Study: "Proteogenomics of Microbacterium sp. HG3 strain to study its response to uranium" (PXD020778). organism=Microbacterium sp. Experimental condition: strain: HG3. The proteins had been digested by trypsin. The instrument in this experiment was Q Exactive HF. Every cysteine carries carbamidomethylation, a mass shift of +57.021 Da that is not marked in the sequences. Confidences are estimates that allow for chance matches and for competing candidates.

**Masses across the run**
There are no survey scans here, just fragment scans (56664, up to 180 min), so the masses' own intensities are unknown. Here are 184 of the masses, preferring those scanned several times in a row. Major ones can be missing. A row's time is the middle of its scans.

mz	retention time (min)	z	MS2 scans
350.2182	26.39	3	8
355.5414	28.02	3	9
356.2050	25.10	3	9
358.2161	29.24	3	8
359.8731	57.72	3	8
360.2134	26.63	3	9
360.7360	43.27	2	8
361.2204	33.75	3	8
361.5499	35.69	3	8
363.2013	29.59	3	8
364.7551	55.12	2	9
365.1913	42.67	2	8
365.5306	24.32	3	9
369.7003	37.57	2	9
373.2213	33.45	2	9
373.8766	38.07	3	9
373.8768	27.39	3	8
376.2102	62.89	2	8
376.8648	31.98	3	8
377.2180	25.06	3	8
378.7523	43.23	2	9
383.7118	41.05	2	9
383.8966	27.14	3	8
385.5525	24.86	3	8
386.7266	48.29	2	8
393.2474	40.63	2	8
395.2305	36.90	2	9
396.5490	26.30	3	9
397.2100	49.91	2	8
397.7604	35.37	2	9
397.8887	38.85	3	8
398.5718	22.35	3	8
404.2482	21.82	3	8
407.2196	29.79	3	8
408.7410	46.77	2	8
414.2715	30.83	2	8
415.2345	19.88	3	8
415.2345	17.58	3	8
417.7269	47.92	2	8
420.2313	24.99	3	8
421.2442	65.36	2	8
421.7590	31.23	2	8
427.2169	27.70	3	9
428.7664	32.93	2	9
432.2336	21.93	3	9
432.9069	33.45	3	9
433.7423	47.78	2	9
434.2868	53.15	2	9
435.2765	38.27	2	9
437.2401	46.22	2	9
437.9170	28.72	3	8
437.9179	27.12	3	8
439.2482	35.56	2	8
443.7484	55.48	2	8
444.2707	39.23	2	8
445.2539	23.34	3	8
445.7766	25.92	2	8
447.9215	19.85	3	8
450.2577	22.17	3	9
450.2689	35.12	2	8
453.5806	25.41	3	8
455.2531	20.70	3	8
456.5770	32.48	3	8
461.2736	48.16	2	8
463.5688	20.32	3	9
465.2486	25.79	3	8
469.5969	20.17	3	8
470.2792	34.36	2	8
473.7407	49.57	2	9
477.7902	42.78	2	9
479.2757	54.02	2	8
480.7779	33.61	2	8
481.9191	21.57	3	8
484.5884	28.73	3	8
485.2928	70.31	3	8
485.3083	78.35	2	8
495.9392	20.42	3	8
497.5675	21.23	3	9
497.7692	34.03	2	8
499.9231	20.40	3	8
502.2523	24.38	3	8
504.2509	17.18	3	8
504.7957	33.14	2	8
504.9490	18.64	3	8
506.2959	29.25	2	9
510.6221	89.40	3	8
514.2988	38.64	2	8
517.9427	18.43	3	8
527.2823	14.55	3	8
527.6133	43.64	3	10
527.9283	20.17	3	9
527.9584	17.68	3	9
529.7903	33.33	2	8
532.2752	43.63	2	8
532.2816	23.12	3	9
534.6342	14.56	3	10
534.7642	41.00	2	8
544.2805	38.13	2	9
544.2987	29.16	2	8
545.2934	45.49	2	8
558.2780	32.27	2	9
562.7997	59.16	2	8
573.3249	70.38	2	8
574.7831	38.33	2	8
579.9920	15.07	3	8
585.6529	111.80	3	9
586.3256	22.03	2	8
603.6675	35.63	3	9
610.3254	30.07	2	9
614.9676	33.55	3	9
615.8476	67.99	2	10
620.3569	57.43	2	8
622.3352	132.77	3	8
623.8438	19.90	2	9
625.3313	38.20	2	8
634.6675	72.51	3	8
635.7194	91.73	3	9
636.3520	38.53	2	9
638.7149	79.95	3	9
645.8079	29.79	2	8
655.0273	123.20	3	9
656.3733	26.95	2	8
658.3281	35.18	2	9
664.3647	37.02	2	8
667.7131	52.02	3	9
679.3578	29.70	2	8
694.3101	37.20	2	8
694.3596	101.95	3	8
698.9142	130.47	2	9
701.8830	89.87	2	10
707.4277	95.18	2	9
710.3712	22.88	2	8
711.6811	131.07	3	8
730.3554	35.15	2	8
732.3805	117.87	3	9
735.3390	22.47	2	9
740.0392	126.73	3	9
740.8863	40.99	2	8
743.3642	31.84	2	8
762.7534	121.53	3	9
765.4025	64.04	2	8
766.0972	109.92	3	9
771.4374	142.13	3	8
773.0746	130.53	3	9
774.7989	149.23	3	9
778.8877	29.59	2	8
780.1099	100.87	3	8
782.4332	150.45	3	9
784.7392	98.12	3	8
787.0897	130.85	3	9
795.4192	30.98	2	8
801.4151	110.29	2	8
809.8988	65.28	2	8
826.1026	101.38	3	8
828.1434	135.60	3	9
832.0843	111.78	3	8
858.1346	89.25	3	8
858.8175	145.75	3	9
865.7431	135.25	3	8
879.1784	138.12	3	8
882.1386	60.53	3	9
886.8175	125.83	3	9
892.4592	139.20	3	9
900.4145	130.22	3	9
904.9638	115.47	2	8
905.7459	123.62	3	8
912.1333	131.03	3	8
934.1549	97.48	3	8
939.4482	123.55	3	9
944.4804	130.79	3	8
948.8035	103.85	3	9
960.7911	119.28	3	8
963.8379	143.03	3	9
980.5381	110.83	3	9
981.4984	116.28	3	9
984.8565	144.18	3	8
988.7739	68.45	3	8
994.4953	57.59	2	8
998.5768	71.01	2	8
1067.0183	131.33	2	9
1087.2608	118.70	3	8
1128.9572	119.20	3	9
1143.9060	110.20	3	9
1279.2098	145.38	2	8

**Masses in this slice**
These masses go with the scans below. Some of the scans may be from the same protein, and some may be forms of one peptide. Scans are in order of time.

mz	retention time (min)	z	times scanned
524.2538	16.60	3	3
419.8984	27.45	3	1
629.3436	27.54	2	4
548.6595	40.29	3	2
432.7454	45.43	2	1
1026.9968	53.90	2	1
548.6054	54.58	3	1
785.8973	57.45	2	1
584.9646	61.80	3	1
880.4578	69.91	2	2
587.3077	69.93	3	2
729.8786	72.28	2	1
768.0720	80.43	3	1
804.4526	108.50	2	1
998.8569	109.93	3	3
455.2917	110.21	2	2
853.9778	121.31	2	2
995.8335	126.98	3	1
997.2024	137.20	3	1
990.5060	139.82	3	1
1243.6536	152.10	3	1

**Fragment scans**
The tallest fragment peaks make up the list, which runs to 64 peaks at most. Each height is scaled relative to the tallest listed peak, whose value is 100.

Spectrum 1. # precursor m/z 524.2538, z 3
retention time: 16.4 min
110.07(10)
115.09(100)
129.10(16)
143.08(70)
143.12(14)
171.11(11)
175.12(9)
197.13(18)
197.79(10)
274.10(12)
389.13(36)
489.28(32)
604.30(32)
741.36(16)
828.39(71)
Top hit: AAVDSGEISHDSAVGR
Probability: 90%
Matched peaks: 110.07 -> H immonium, 115.09 -> a2, 143.08 -> b2, 143.12 -> AV-CO internal, 171.11 -> AV internal, 175.12 -> y1, 274.10 -> SGE internal, 389.13 -> DSGE internal, 489.28 -> y5, 604.30 -> y6, 741.36 -> y7, 828.39 -> y8

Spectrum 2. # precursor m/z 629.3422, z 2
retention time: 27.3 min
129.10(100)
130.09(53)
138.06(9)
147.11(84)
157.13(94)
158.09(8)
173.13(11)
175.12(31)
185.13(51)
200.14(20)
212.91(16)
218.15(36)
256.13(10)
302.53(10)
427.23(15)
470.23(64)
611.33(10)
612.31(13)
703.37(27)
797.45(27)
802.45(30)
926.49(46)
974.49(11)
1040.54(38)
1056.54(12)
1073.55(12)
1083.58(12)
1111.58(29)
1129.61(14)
Top hit: AIVDRLEENAK
Probability: 99%
Matched peaks: 129.10 -> y1-H2O, 130.09 -> y1-NH3, 147.11 -> y1, 157.13 -> a2, 185.13 -> b2, 200.14 -> y2-H2O, 218.15 -> y2, 703.37 -> y6, 797.45 -> b7, 926.49 -> b8, 974.49 -> y8, 1040.54 -> b9, 1056.54 -> y9-NH3, 1073.55 -> y9, 1083.58 -> a10, 1111.58 -> b10

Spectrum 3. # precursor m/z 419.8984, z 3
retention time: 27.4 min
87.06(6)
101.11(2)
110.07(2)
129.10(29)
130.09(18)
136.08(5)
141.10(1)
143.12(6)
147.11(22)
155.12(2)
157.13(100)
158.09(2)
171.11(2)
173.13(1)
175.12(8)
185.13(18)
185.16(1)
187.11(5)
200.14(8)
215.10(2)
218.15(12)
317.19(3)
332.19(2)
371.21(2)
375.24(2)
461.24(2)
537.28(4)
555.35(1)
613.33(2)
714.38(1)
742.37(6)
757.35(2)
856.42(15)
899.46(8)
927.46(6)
The same neutral mass as scan 2, at another charge and at about the same time. Shared peaks include scan 2's b2, y1 and y2.
Top hit: AIVDRLEENAK
Probability: 99%
Matched peaks: 87.06 -> N immonium, 101.11 -> K immonium, 129.10 -> y1-H2O, 130.09 -> y1-NH3, 147.11 -> y1, 157.13 -> a2, 185.13 -> b2, 187.11 -> VD-CO internal, 200.14 -> y2-H2O, 215.10 -> VD internal, 218.15 -> y2, 332.19 -> y3, 371.21 -> VDR internal, 461.24 -> y4, 537.28 -> y9++

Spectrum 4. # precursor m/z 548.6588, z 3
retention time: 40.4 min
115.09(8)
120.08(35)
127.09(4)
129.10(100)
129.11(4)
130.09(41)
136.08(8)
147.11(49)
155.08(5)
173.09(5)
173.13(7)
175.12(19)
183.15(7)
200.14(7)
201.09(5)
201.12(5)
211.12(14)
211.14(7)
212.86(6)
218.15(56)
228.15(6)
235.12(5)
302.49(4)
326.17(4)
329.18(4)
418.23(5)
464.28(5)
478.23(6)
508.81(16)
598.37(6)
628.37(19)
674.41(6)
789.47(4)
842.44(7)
Top hit: ARPRPLPIDPLAEAK
Probability: 90%
Matched peaks: 129.10 -> y1-H2O, 129.11 -> R immonium, 130.09 -> y1-NH3, 147.11 -> y1, 173.09 -> AE-CO internal, 183.15 -> PL-CO internal, 200.14 -> y2-H2O, 201.09 -> AE internal, 201.12 -> y2-NH3, 211.12 -> b2-NH3, 211.14 -> PL internal, 218.15 -> y2, 228.15 -> b2, 326.17 -> PID internal, 329.18 -> y3-H2O, 418.23 -> y4, 464.28 -> b4-NH3, 508.81 -> b9++, 628.37 -> y6, 674.41 -> b6-NH3

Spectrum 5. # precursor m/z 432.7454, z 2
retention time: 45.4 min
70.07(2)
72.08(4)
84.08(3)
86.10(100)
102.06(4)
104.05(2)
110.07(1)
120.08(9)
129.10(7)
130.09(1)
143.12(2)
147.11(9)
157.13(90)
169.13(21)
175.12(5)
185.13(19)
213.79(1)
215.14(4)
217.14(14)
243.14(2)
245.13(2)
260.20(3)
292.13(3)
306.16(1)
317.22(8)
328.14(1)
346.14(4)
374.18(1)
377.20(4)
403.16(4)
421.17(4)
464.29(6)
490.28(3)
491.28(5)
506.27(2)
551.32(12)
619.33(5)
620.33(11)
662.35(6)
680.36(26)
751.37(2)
Top hit: ALESFGIK
Probability: 99%
Matched peaks: 84.08 -> K-NH3 immonium, 86.10 -> L/I immonium, 102.06 -> E immonium, 120.08 -> F immonium, 129.10 -> y1-H2O, 130.09 -> y1-NH3, 147.11 -> y1, 157.13 -> a2, 185.13 -> b2, 215.14 -> LE-CO internal, 243.14 -> LE internal, 260.20 -> y2, 292.13 -> SFG internal, 317.22 -> y3, 421.17 -> ESFG internal, 464.29 -> y4, 551.32 -> y5, 662.35 -> y6-H2O, 680.36 -> y6
Apparently also in the isolation window: LMEIAMR, 2+, precursor 432.23. Ions: 175.12 -> y1, 245.13 -> b2, 306.16 -> y2, 374.18 -> b3, 377.20 -> y3, 490.28 -> y4, 619.33 -> y5

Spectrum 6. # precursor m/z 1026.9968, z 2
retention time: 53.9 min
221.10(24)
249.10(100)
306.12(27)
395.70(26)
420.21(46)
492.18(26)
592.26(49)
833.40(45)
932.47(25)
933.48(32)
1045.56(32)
Top hit: [Gln->pyro-Glu]-QHGGETNTSLIVLQGDGSEK
Probability: 90%
Matched peaks: 221.10 -> a2, 249.10 -> b2, 306.12 -> b3, 420.21 -> y4, 492.18 -> b5, 592.26 -> y6, 833.40 -> y8, 932.47 -> y9, 1045.56 -> y10

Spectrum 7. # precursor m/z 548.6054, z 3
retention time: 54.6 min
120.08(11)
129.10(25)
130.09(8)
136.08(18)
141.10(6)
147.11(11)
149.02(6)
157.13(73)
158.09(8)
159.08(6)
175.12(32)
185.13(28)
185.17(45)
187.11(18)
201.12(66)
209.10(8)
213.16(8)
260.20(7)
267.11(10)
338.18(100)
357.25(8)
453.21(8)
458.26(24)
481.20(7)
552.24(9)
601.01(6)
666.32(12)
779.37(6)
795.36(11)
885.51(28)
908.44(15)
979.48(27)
Top hit: LADVEHAIENVDYR
Probability: 99%
Matched peaks: 136.08 -> Y immonium, 157.13 -> a2, 158.09 -> y1-NH3, 175.12 -> y1, 185.13 -> b2, 209.10 -> HA internal, 267.11 -> EH internal, 338.18 -> y2, 453.21 -> y3, 481.20 -> DVEH internal, 666.32 -> y5, 795.36 -> y6, 908.44 -> y7, 979.48 -> y8

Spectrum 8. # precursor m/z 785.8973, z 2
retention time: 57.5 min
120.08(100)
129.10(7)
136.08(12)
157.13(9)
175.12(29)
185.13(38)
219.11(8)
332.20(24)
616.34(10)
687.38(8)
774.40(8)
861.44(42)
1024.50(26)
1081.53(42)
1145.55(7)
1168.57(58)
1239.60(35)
Top hit: LAFASGYSSAALQER
Probability: 99%
Matched peaks: 120.08 -> F immonium, 136.08 -> Y immonium, 157.13 -> a2, 175.12 -> y1, 185.13 -> b2, 219.11 -> AF internal, 332.20 -> b3, 616.34 -> y5, 687.38 -> y6, 774.40 -> y7, 861.44 -> y8, 1024.50 -> y9, 1081.53 -> y10, 1168.57 -> y11, 1239.60 -> y12

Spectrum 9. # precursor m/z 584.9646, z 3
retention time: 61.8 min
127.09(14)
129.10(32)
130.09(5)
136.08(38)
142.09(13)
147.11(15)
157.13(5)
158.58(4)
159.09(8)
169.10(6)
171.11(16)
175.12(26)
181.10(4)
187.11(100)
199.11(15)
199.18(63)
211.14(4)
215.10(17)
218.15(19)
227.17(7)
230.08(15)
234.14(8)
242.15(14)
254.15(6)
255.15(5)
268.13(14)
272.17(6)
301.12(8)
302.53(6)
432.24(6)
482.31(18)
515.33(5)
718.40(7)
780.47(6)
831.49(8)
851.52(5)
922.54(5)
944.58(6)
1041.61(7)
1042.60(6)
Top hit: DVDNAYMIKVELQSK
Probability: 80%
Matched peaks: 129.10 -> y1-H2O, 130.09 -> y1-NH3, 136.08 -> Y immonium, 147.11 -> y1, 187.11 -> a2, 215.10 -> b2, 234.14 -> y2, 301.12 -> DNA internal, 831.49 -> y7, 944.58 -> y8

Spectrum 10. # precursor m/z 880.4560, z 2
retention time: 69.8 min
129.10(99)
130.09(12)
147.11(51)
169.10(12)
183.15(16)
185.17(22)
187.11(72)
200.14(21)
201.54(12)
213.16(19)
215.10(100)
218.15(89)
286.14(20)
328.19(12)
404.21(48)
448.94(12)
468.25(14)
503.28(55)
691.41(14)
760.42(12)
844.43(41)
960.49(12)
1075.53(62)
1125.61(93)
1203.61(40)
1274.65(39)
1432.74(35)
Top hit: DVLGTAKDEAASVVGEAK
Probability: 99%
Matched peaks: 129.10 -> y1-H2O, 130.09 -> y1-NH3, 147.11 -> y1, 185.17 -> VL-CO internal, 187.11 -> a2, 200.14 -> y2-H2O, 213.16 -> VL internal, 215.10 -> b2, 218.15 -> y2, 286.14 -> VGE internal, 328.19 -> b3, 404.21 -> y4, 468.25 -> b5-H2O, 503.28 -> y5, 760.42 -> y8, 960.49 -> y10, 1075.53 -> y11, 1203.61 -> y12, 1274.65 -> y13, 1432.74 -> y15

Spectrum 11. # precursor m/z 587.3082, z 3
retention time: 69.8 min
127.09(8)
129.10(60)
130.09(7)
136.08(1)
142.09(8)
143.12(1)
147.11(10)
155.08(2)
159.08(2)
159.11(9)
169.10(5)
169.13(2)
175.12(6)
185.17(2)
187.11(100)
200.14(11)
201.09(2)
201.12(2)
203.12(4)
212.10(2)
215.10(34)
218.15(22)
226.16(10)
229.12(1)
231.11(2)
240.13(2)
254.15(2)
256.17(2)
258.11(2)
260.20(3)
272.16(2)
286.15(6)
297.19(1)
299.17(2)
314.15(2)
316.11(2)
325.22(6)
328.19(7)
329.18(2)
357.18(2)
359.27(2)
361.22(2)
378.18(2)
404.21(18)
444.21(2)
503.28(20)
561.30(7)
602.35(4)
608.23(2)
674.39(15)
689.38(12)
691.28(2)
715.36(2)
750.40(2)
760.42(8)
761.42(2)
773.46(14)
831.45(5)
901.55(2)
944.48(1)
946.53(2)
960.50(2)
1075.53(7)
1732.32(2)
Same neutral mass as scan 10, at another charge and at about the same time. Recurring here: scan 10's b3, y1, y2, y4, y5, y8, y10 and y11.
Top hit: DVLGTAKDEAASVVGEAK
Probability: 99%
Matched peaks: 129.10 -> y1-H2O, 130.09 -> y1-NH3, 147.11 -> y1, 159.08 -> GT internal, 187.11 -> a2, 200.14 -> y2-H2O, 201.09 -> EA internal, 201.12 -> y2-NH3, 215.10 -> b2, 218.15 -> y2, 254.15 -> LGT-H2O internal, 256.17 -> VVG internal, 258.11 -> GEA internal, 272.16 -> LGT internal, 316.11 -> DEA internal, 328.19 -> b3, 329.18 -> y3-H2O, 357.18 -> VGEA internal, 404.21 -> y4, 444.21 -> AKDE internal, 503.28 -> y5, 602.35 -> y6, 689.38 -> y7, 760.42 -> y8, 831.45 -> y9, 960.50 -> y10, 1075.53 -> y11

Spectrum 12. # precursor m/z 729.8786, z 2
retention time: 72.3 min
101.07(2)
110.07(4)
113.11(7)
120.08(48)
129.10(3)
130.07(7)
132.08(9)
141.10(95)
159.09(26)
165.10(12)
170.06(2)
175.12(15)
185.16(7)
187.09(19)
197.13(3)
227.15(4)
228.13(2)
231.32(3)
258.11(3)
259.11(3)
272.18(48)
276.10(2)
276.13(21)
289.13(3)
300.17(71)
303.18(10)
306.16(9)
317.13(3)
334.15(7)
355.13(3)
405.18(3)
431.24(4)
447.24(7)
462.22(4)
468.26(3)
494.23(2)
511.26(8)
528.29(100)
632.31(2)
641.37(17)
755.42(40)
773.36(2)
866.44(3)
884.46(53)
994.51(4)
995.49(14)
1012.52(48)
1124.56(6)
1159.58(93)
Top hit: IWFQENLPGAGAR
Probability: 99%
Matched peaks: 101.07 -> Q immonium, 120.08 -> F immonium, 159.09 -> W immonium, 175.12 -> y1, 228.13 -> NL internal, 258.11 -> QE internal, 272.18 -> a2, 276.13 -> FQ internal, 300.17 -> b2, 303.18 -> y3, 306.16 -> WF-CO internal, 334.15 -> WF internal, 405.18 -> FQE internal, 431.24 -> y5, 447.24 -> b3, 462.22 -> WFQ internal, 511.26 -> y6-NH3, 528.29 -> y6, 641.37 -> y7, 755.42 -> y8, 866.44 -> y9-H2O, 884.46 -> y9, 994.51 -> y10-H2O, 995.49 -> y10-NH3, 1012.52 -> y10, 1159.58 -> y11

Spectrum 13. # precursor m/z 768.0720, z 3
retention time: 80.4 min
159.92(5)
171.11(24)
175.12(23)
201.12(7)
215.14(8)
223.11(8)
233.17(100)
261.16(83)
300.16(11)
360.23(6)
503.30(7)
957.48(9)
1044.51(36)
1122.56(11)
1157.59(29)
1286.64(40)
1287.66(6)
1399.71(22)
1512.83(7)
Top hit: FLVTGSANLLELSSTHESLAGR
Probability: 90%
Matched peaks: 175.12 -> y1, 201.12 -> VT internal, 233.17 -> a2, 261.16 -> b2, 360.23 -> b3, 503.30 -> y5, 957.48 -> y9, 1044.51 -> y10, 1157.59 -> y11, 1286.64 -> y12, 1399.71 -> y13, 1512.83 -> y14

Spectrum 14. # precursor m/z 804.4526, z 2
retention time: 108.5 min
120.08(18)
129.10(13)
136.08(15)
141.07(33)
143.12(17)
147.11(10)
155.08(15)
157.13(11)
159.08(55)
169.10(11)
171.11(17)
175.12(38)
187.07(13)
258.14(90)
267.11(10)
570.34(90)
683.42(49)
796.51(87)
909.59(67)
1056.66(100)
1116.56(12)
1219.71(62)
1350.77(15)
Top hit: TGVMYFILIPQAVR
Probability: 99%
Matched peaks: 120.08 -> F immonium, 136.08 -> Y immonium, 141.07 -> b2-H2O, 143.12 -> AV-CO internal, 159.08 -> b2, 171.11 -> AV internal, 175.12 -> y1, 258.14 -> b3, 570.34 -> y5, 683.42 -> y6, 796.51 -> y7, 909.59 -> y8, 1056.66 -> y9, 1219.71 -> y10, 1350.77 -> y11

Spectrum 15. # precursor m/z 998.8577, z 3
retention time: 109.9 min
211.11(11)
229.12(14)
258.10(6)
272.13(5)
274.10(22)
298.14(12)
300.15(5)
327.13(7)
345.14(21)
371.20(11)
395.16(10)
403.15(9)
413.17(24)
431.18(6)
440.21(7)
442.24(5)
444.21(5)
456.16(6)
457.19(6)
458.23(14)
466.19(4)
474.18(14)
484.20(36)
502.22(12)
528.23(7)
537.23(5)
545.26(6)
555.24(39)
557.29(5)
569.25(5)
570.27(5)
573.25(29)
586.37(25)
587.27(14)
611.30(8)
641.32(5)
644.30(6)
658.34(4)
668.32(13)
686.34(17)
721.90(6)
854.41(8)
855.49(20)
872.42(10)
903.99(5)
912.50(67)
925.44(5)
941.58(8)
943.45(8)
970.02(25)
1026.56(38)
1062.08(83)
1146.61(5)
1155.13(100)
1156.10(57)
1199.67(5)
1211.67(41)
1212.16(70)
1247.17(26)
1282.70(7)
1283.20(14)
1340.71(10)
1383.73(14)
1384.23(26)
Top hit: EVSDAALWALDNPGISREELLEGLIQR
Probability: 99%
Matched peaks: 211.11 -> b2-H2O, 229.12 -> b2, 274.10 -> SDA internal, 298.14 -> b3-H2O, 300.15 -> ALD internal, 327.13 -> DNP internal, 345.14 -> SDAA internal, 413.17 -> b4-H2O, 431.18 -> b4, 440.21 -> LDNP internal, 442.24 -> AALW internal, 484.20 -> b5-H2O, 502.22 -> b5, 545.26 -> a6, 555.24 -> b6-H2O, 573.25 -> b6, 586.37 -> y5, 658.34 -> a7, 668.32 -> b7-H2O, 686.34 -> b7, 721.90 -> y12++, 854.41 -> b8-H2O, 855.49 -> y15++, 872.42 -> b8, 903.99 -> y16-NH3++, 912.50 -> y16++, 925.44 -> b9-H2O, 941.58 -> y8, 943.45 -> b9, 970.02 -> y17++, 1026.56 -> y18++, 1062.08 -> y19++, 1146.61 -> y20-NH3++, 1155.13 -> y20++, 1199.67 -> y10, 1211.67 -> y21++, 1247.17 -> y22++, 1282.70 -> y23++, 1283.20 -> y23++ M+1, 1383.73 -> y25++, 1384.23 -> y25++ M+1

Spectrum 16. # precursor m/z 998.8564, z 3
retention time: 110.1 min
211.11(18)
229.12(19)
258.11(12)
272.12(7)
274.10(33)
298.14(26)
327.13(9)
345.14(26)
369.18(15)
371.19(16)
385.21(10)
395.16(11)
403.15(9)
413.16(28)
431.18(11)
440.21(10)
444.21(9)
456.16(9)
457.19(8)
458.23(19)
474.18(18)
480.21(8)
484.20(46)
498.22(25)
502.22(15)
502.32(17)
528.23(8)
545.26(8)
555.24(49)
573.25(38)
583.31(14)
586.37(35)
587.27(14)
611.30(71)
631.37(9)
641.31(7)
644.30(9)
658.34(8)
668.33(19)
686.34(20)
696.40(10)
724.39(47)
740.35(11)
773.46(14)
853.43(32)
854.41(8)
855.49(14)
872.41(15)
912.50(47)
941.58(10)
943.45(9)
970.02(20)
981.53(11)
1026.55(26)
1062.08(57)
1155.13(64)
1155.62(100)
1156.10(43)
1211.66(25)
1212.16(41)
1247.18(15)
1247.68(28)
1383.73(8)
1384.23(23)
The same precursor as scan 15 and at about the same time. The peaks in common include scan 15's y16++, y17++, y18++, y19++, y20++, y21++, y22++ and y25++.
Top hit: EVSDAALWALDNPGISREELLEGLIQR
Probability: 90%
Matched peaks: 211.11 -> b2-H2O, 229.12 -> b2, 274.10 -> SDA internal, 298.14 -> b3-H2O, 327.13 -> DNP internal, 345.14 -> SDAA internal, 371.19 -> DAAL internal, 413.16 -> b4-H2O, 431.18 -> b4, 440.21 -> LDNP internal, 484.20 -> b5-H2O, 502.22 -> b5, 545.26 -> a6, 555.24 -> b6-H2O, 573.25 -> b6, 586.37 -> y5, 658.34 -> a7, 668.33 -> b7-H2O, 686.34 -> b7, 854.41 -> b8-H2O, 855.49 -> y15++, 872.41 -> b8, 912.50 -> y16++, 941.58 -> y8, 943.45 -> b9, 970.02 -> y17++, 1026.55 -> y18++, 1062.08 -> y19++, 1155.13 -> y20++, 1211.66 -> y21++, 1212.16 -> y21++ M+1, 1247.18 -> y22++, 1247.68 -> y22++ M+1, 1383.73 -> y25++, 1384.23 -> y25++ M+1

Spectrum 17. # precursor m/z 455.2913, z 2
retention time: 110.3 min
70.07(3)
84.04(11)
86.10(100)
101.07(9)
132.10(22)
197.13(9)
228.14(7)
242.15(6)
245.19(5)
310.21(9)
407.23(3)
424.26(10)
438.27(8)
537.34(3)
Top hit: INPVLQLI
Probability: 99%
Matched peaks: 70.07 -> P immonium, 84.04 -> Q-NH3 immonium, 86.10 -> L/I immonium, 101.07 -> Q immonium, 132.10 -> y1, 197.13 -> PV internal, 228.14 -> b2, 242.15 -> LQ internal, 245.19 -> y2, 310.21 -> PVL internal, 407.23 -> b4-NH3, 424.26 -> b4, 438.27 -> PVLQ internal, 537.34 -> b5

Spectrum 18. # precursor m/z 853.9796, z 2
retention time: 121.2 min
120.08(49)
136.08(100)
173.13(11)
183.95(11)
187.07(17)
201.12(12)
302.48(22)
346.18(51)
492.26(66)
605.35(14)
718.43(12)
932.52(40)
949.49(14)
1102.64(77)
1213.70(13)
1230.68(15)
Top hit: LSYLQGLVDLLPYGR
Probability: 99%
Matched peaks: 136.08 -> Y immonium, 173.13 -> a2, 201.12 -> b2, 346.18 -> b3-H2O, 492.26 -> y4, 605.35 -> y5, 718.43 -> y6, 932.52 -> y8, 1102.64 -> y10, 1230.68 -> y11

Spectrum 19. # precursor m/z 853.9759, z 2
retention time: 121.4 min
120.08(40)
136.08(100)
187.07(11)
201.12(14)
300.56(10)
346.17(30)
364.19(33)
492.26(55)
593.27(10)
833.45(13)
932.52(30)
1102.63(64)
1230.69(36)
Same precursor as scan 18 and at about the same time. Recurring here: that scan's b2, y4, y8 and y11.
Top hit: LSYLQGLVDLLPYGR
Probability: 99%
Matched peaks: 136.08 -> Y immonium, 201.12 -> b2, 346.17 -> b3-H2O, 364.19 -> b3, 492.26 -> y4, 833.45 -> y7, 932.52 -> y8, 1102.63 -> b10, 1230.69 -> y11

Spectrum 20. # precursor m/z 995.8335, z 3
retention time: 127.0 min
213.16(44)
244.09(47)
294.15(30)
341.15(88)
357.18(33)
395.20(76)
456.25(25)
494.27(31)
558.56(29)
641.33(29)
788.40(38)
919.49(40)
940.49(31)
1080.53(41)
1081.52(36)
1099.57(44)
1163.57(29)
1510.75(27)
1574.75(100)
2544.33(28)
Top hit: LVDQLGADQASVLTPDQAFEVFFVTM[Oxidation]K
Probability: 90%
Matched peaks: 213.16 -> b2, 244.09 -> DQ internal, 294.15 -> y2, 341.15 -> PDQ internal, 357.18 -> DQL internal, 395.20 -> y3, 456.25 -> b4, 494.27 -> y4, 641.33 -> y5, 788.40 -> y6, 940.49 -> b9, 1080.53 -> b11-H2O, 1081.52 -> b11-NH3, 1163.57 -> y9, 1510.75 -> y13-CH4SO, 1574.75 -> y13

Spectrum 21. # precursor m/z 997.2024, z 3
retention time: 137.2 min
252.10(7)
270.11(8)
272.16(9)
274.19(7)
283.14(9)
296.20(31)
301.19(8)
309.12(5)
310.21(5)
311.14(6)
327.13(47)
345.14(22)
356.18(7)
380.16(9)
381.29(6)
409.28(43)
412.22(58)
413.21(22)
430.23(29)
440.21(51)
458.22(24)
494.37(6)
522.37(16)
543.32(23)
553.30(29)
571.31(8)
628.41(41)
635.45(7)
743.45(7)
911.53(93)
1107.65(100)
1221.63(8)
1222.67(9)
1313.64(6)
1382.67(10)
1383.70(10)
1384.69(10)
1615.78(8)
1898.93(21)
Top hit: unidentified

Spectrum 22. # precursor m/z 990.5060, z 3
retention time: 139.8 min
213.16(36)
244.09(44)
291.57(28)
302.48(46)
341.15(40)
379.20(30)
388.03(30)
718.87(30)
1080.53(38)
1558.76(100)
Against scan 20, this peptide measures about 15.98 Da lighter. Shared peaks include scan 20's b2. Moved by the same mass: scan 20's y3 to 379.20, y13 to 1558.76.
Top hit: LVDQLGADQASVLTPDQAFEVFFVTMK
Probability: 60%
Matched peaks: 213.16 -> b2, 244.09 -> DQ internal, 341.15 -> PDQ internal, 379.20 -> y3, 1080.53 -> b11-H2O, 1558.76 -> y13

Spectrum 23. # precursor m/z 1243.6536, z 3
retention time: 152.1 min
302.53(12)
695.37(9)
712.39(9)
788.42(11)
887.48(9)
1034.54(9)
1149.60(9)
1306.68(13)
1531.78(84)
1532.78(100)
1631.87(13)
Top hit: ALANAGLTPVVLDDLSSGVASFVPEGVDFVQGSILDR
Probability: 60%
Matched peaks: 695.37 -> b8-NH3, 712.39 -> b8, 788.42 -> y7, 887.48 -> y8, 1034.54 -> y9, 1149.60 -> y10, 1531.78 -> y14, 1532.78 -> y14 M+1

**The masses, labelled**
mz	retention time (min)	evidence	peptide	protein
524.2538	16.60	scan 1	AAVDSGEISHDSAVGR	-
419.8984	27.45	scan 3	AIVDRLEENAK	-
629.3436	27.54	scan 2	AIVDRLEENAK	-
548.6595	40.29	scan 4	ARPRPLPIDPLAEAK	MarR family transcriptional regulator (A0ACD4B4Q3)
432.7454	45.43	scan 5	ALESFGIK	-
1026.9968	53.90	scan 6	[Gln->pyro-Glu]-QHGGETNTSLIVLQGDGSEK	Amino acid ABC transporter permease (A0AAJ5VDF5)
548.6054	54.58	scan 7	LADVEHAIENVDYR	-
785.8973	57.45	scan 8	LAFASGYSSAALQER	-
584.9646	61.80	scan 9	DVDNAYMIKVELQSK (uncertain)	KRT2 of Homo sapiens (or a close relative), a contaminant, if the peptide is right
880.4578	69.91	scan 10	DVLGTAKDEAASVVGEAK	-
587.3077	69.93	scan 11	DVLGTAKDEAASVVGEAK	-
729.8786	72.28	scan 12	IWFQENLPGAGAR	-
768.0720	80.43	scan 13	FLVTGSANLLELSSTHESLAGR	-
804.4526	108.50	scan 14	TGVMYFILIPQAVR	Amino acid ABC transporter permease (A0AAJ5VDF5)
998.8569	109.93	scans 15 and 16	EVSDAALWALDNPGISREELLEGLIQR	-
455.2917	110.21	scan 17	INPVLQLI	-
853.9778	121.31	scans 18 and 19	LSYLQGLVDLLPYGR	-
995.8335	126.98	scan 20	LVDQLGADQASVLTPDQAFEVFFVTM[Oxidation]K	ftsX
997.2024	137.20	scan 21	unknown	-
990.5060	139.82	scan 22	LVDQLGADQASVLTPDQAFEVFFVTMK (uncertain)	ftsX, if the peptide is right
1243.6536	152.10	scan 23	ALANAGLTPVVLDDLSSGVASFVPEGVDFVQGSILDR (uncertain)	-

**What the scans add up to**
- Scans 6 and 14: 2 peptides of Amino acid ABC transporter permease (PWF71_05925, A0AAJ5VDF5, Microbacterium maritypicum). These scans cover residues 177-190 and 279-298 of its 300 residues.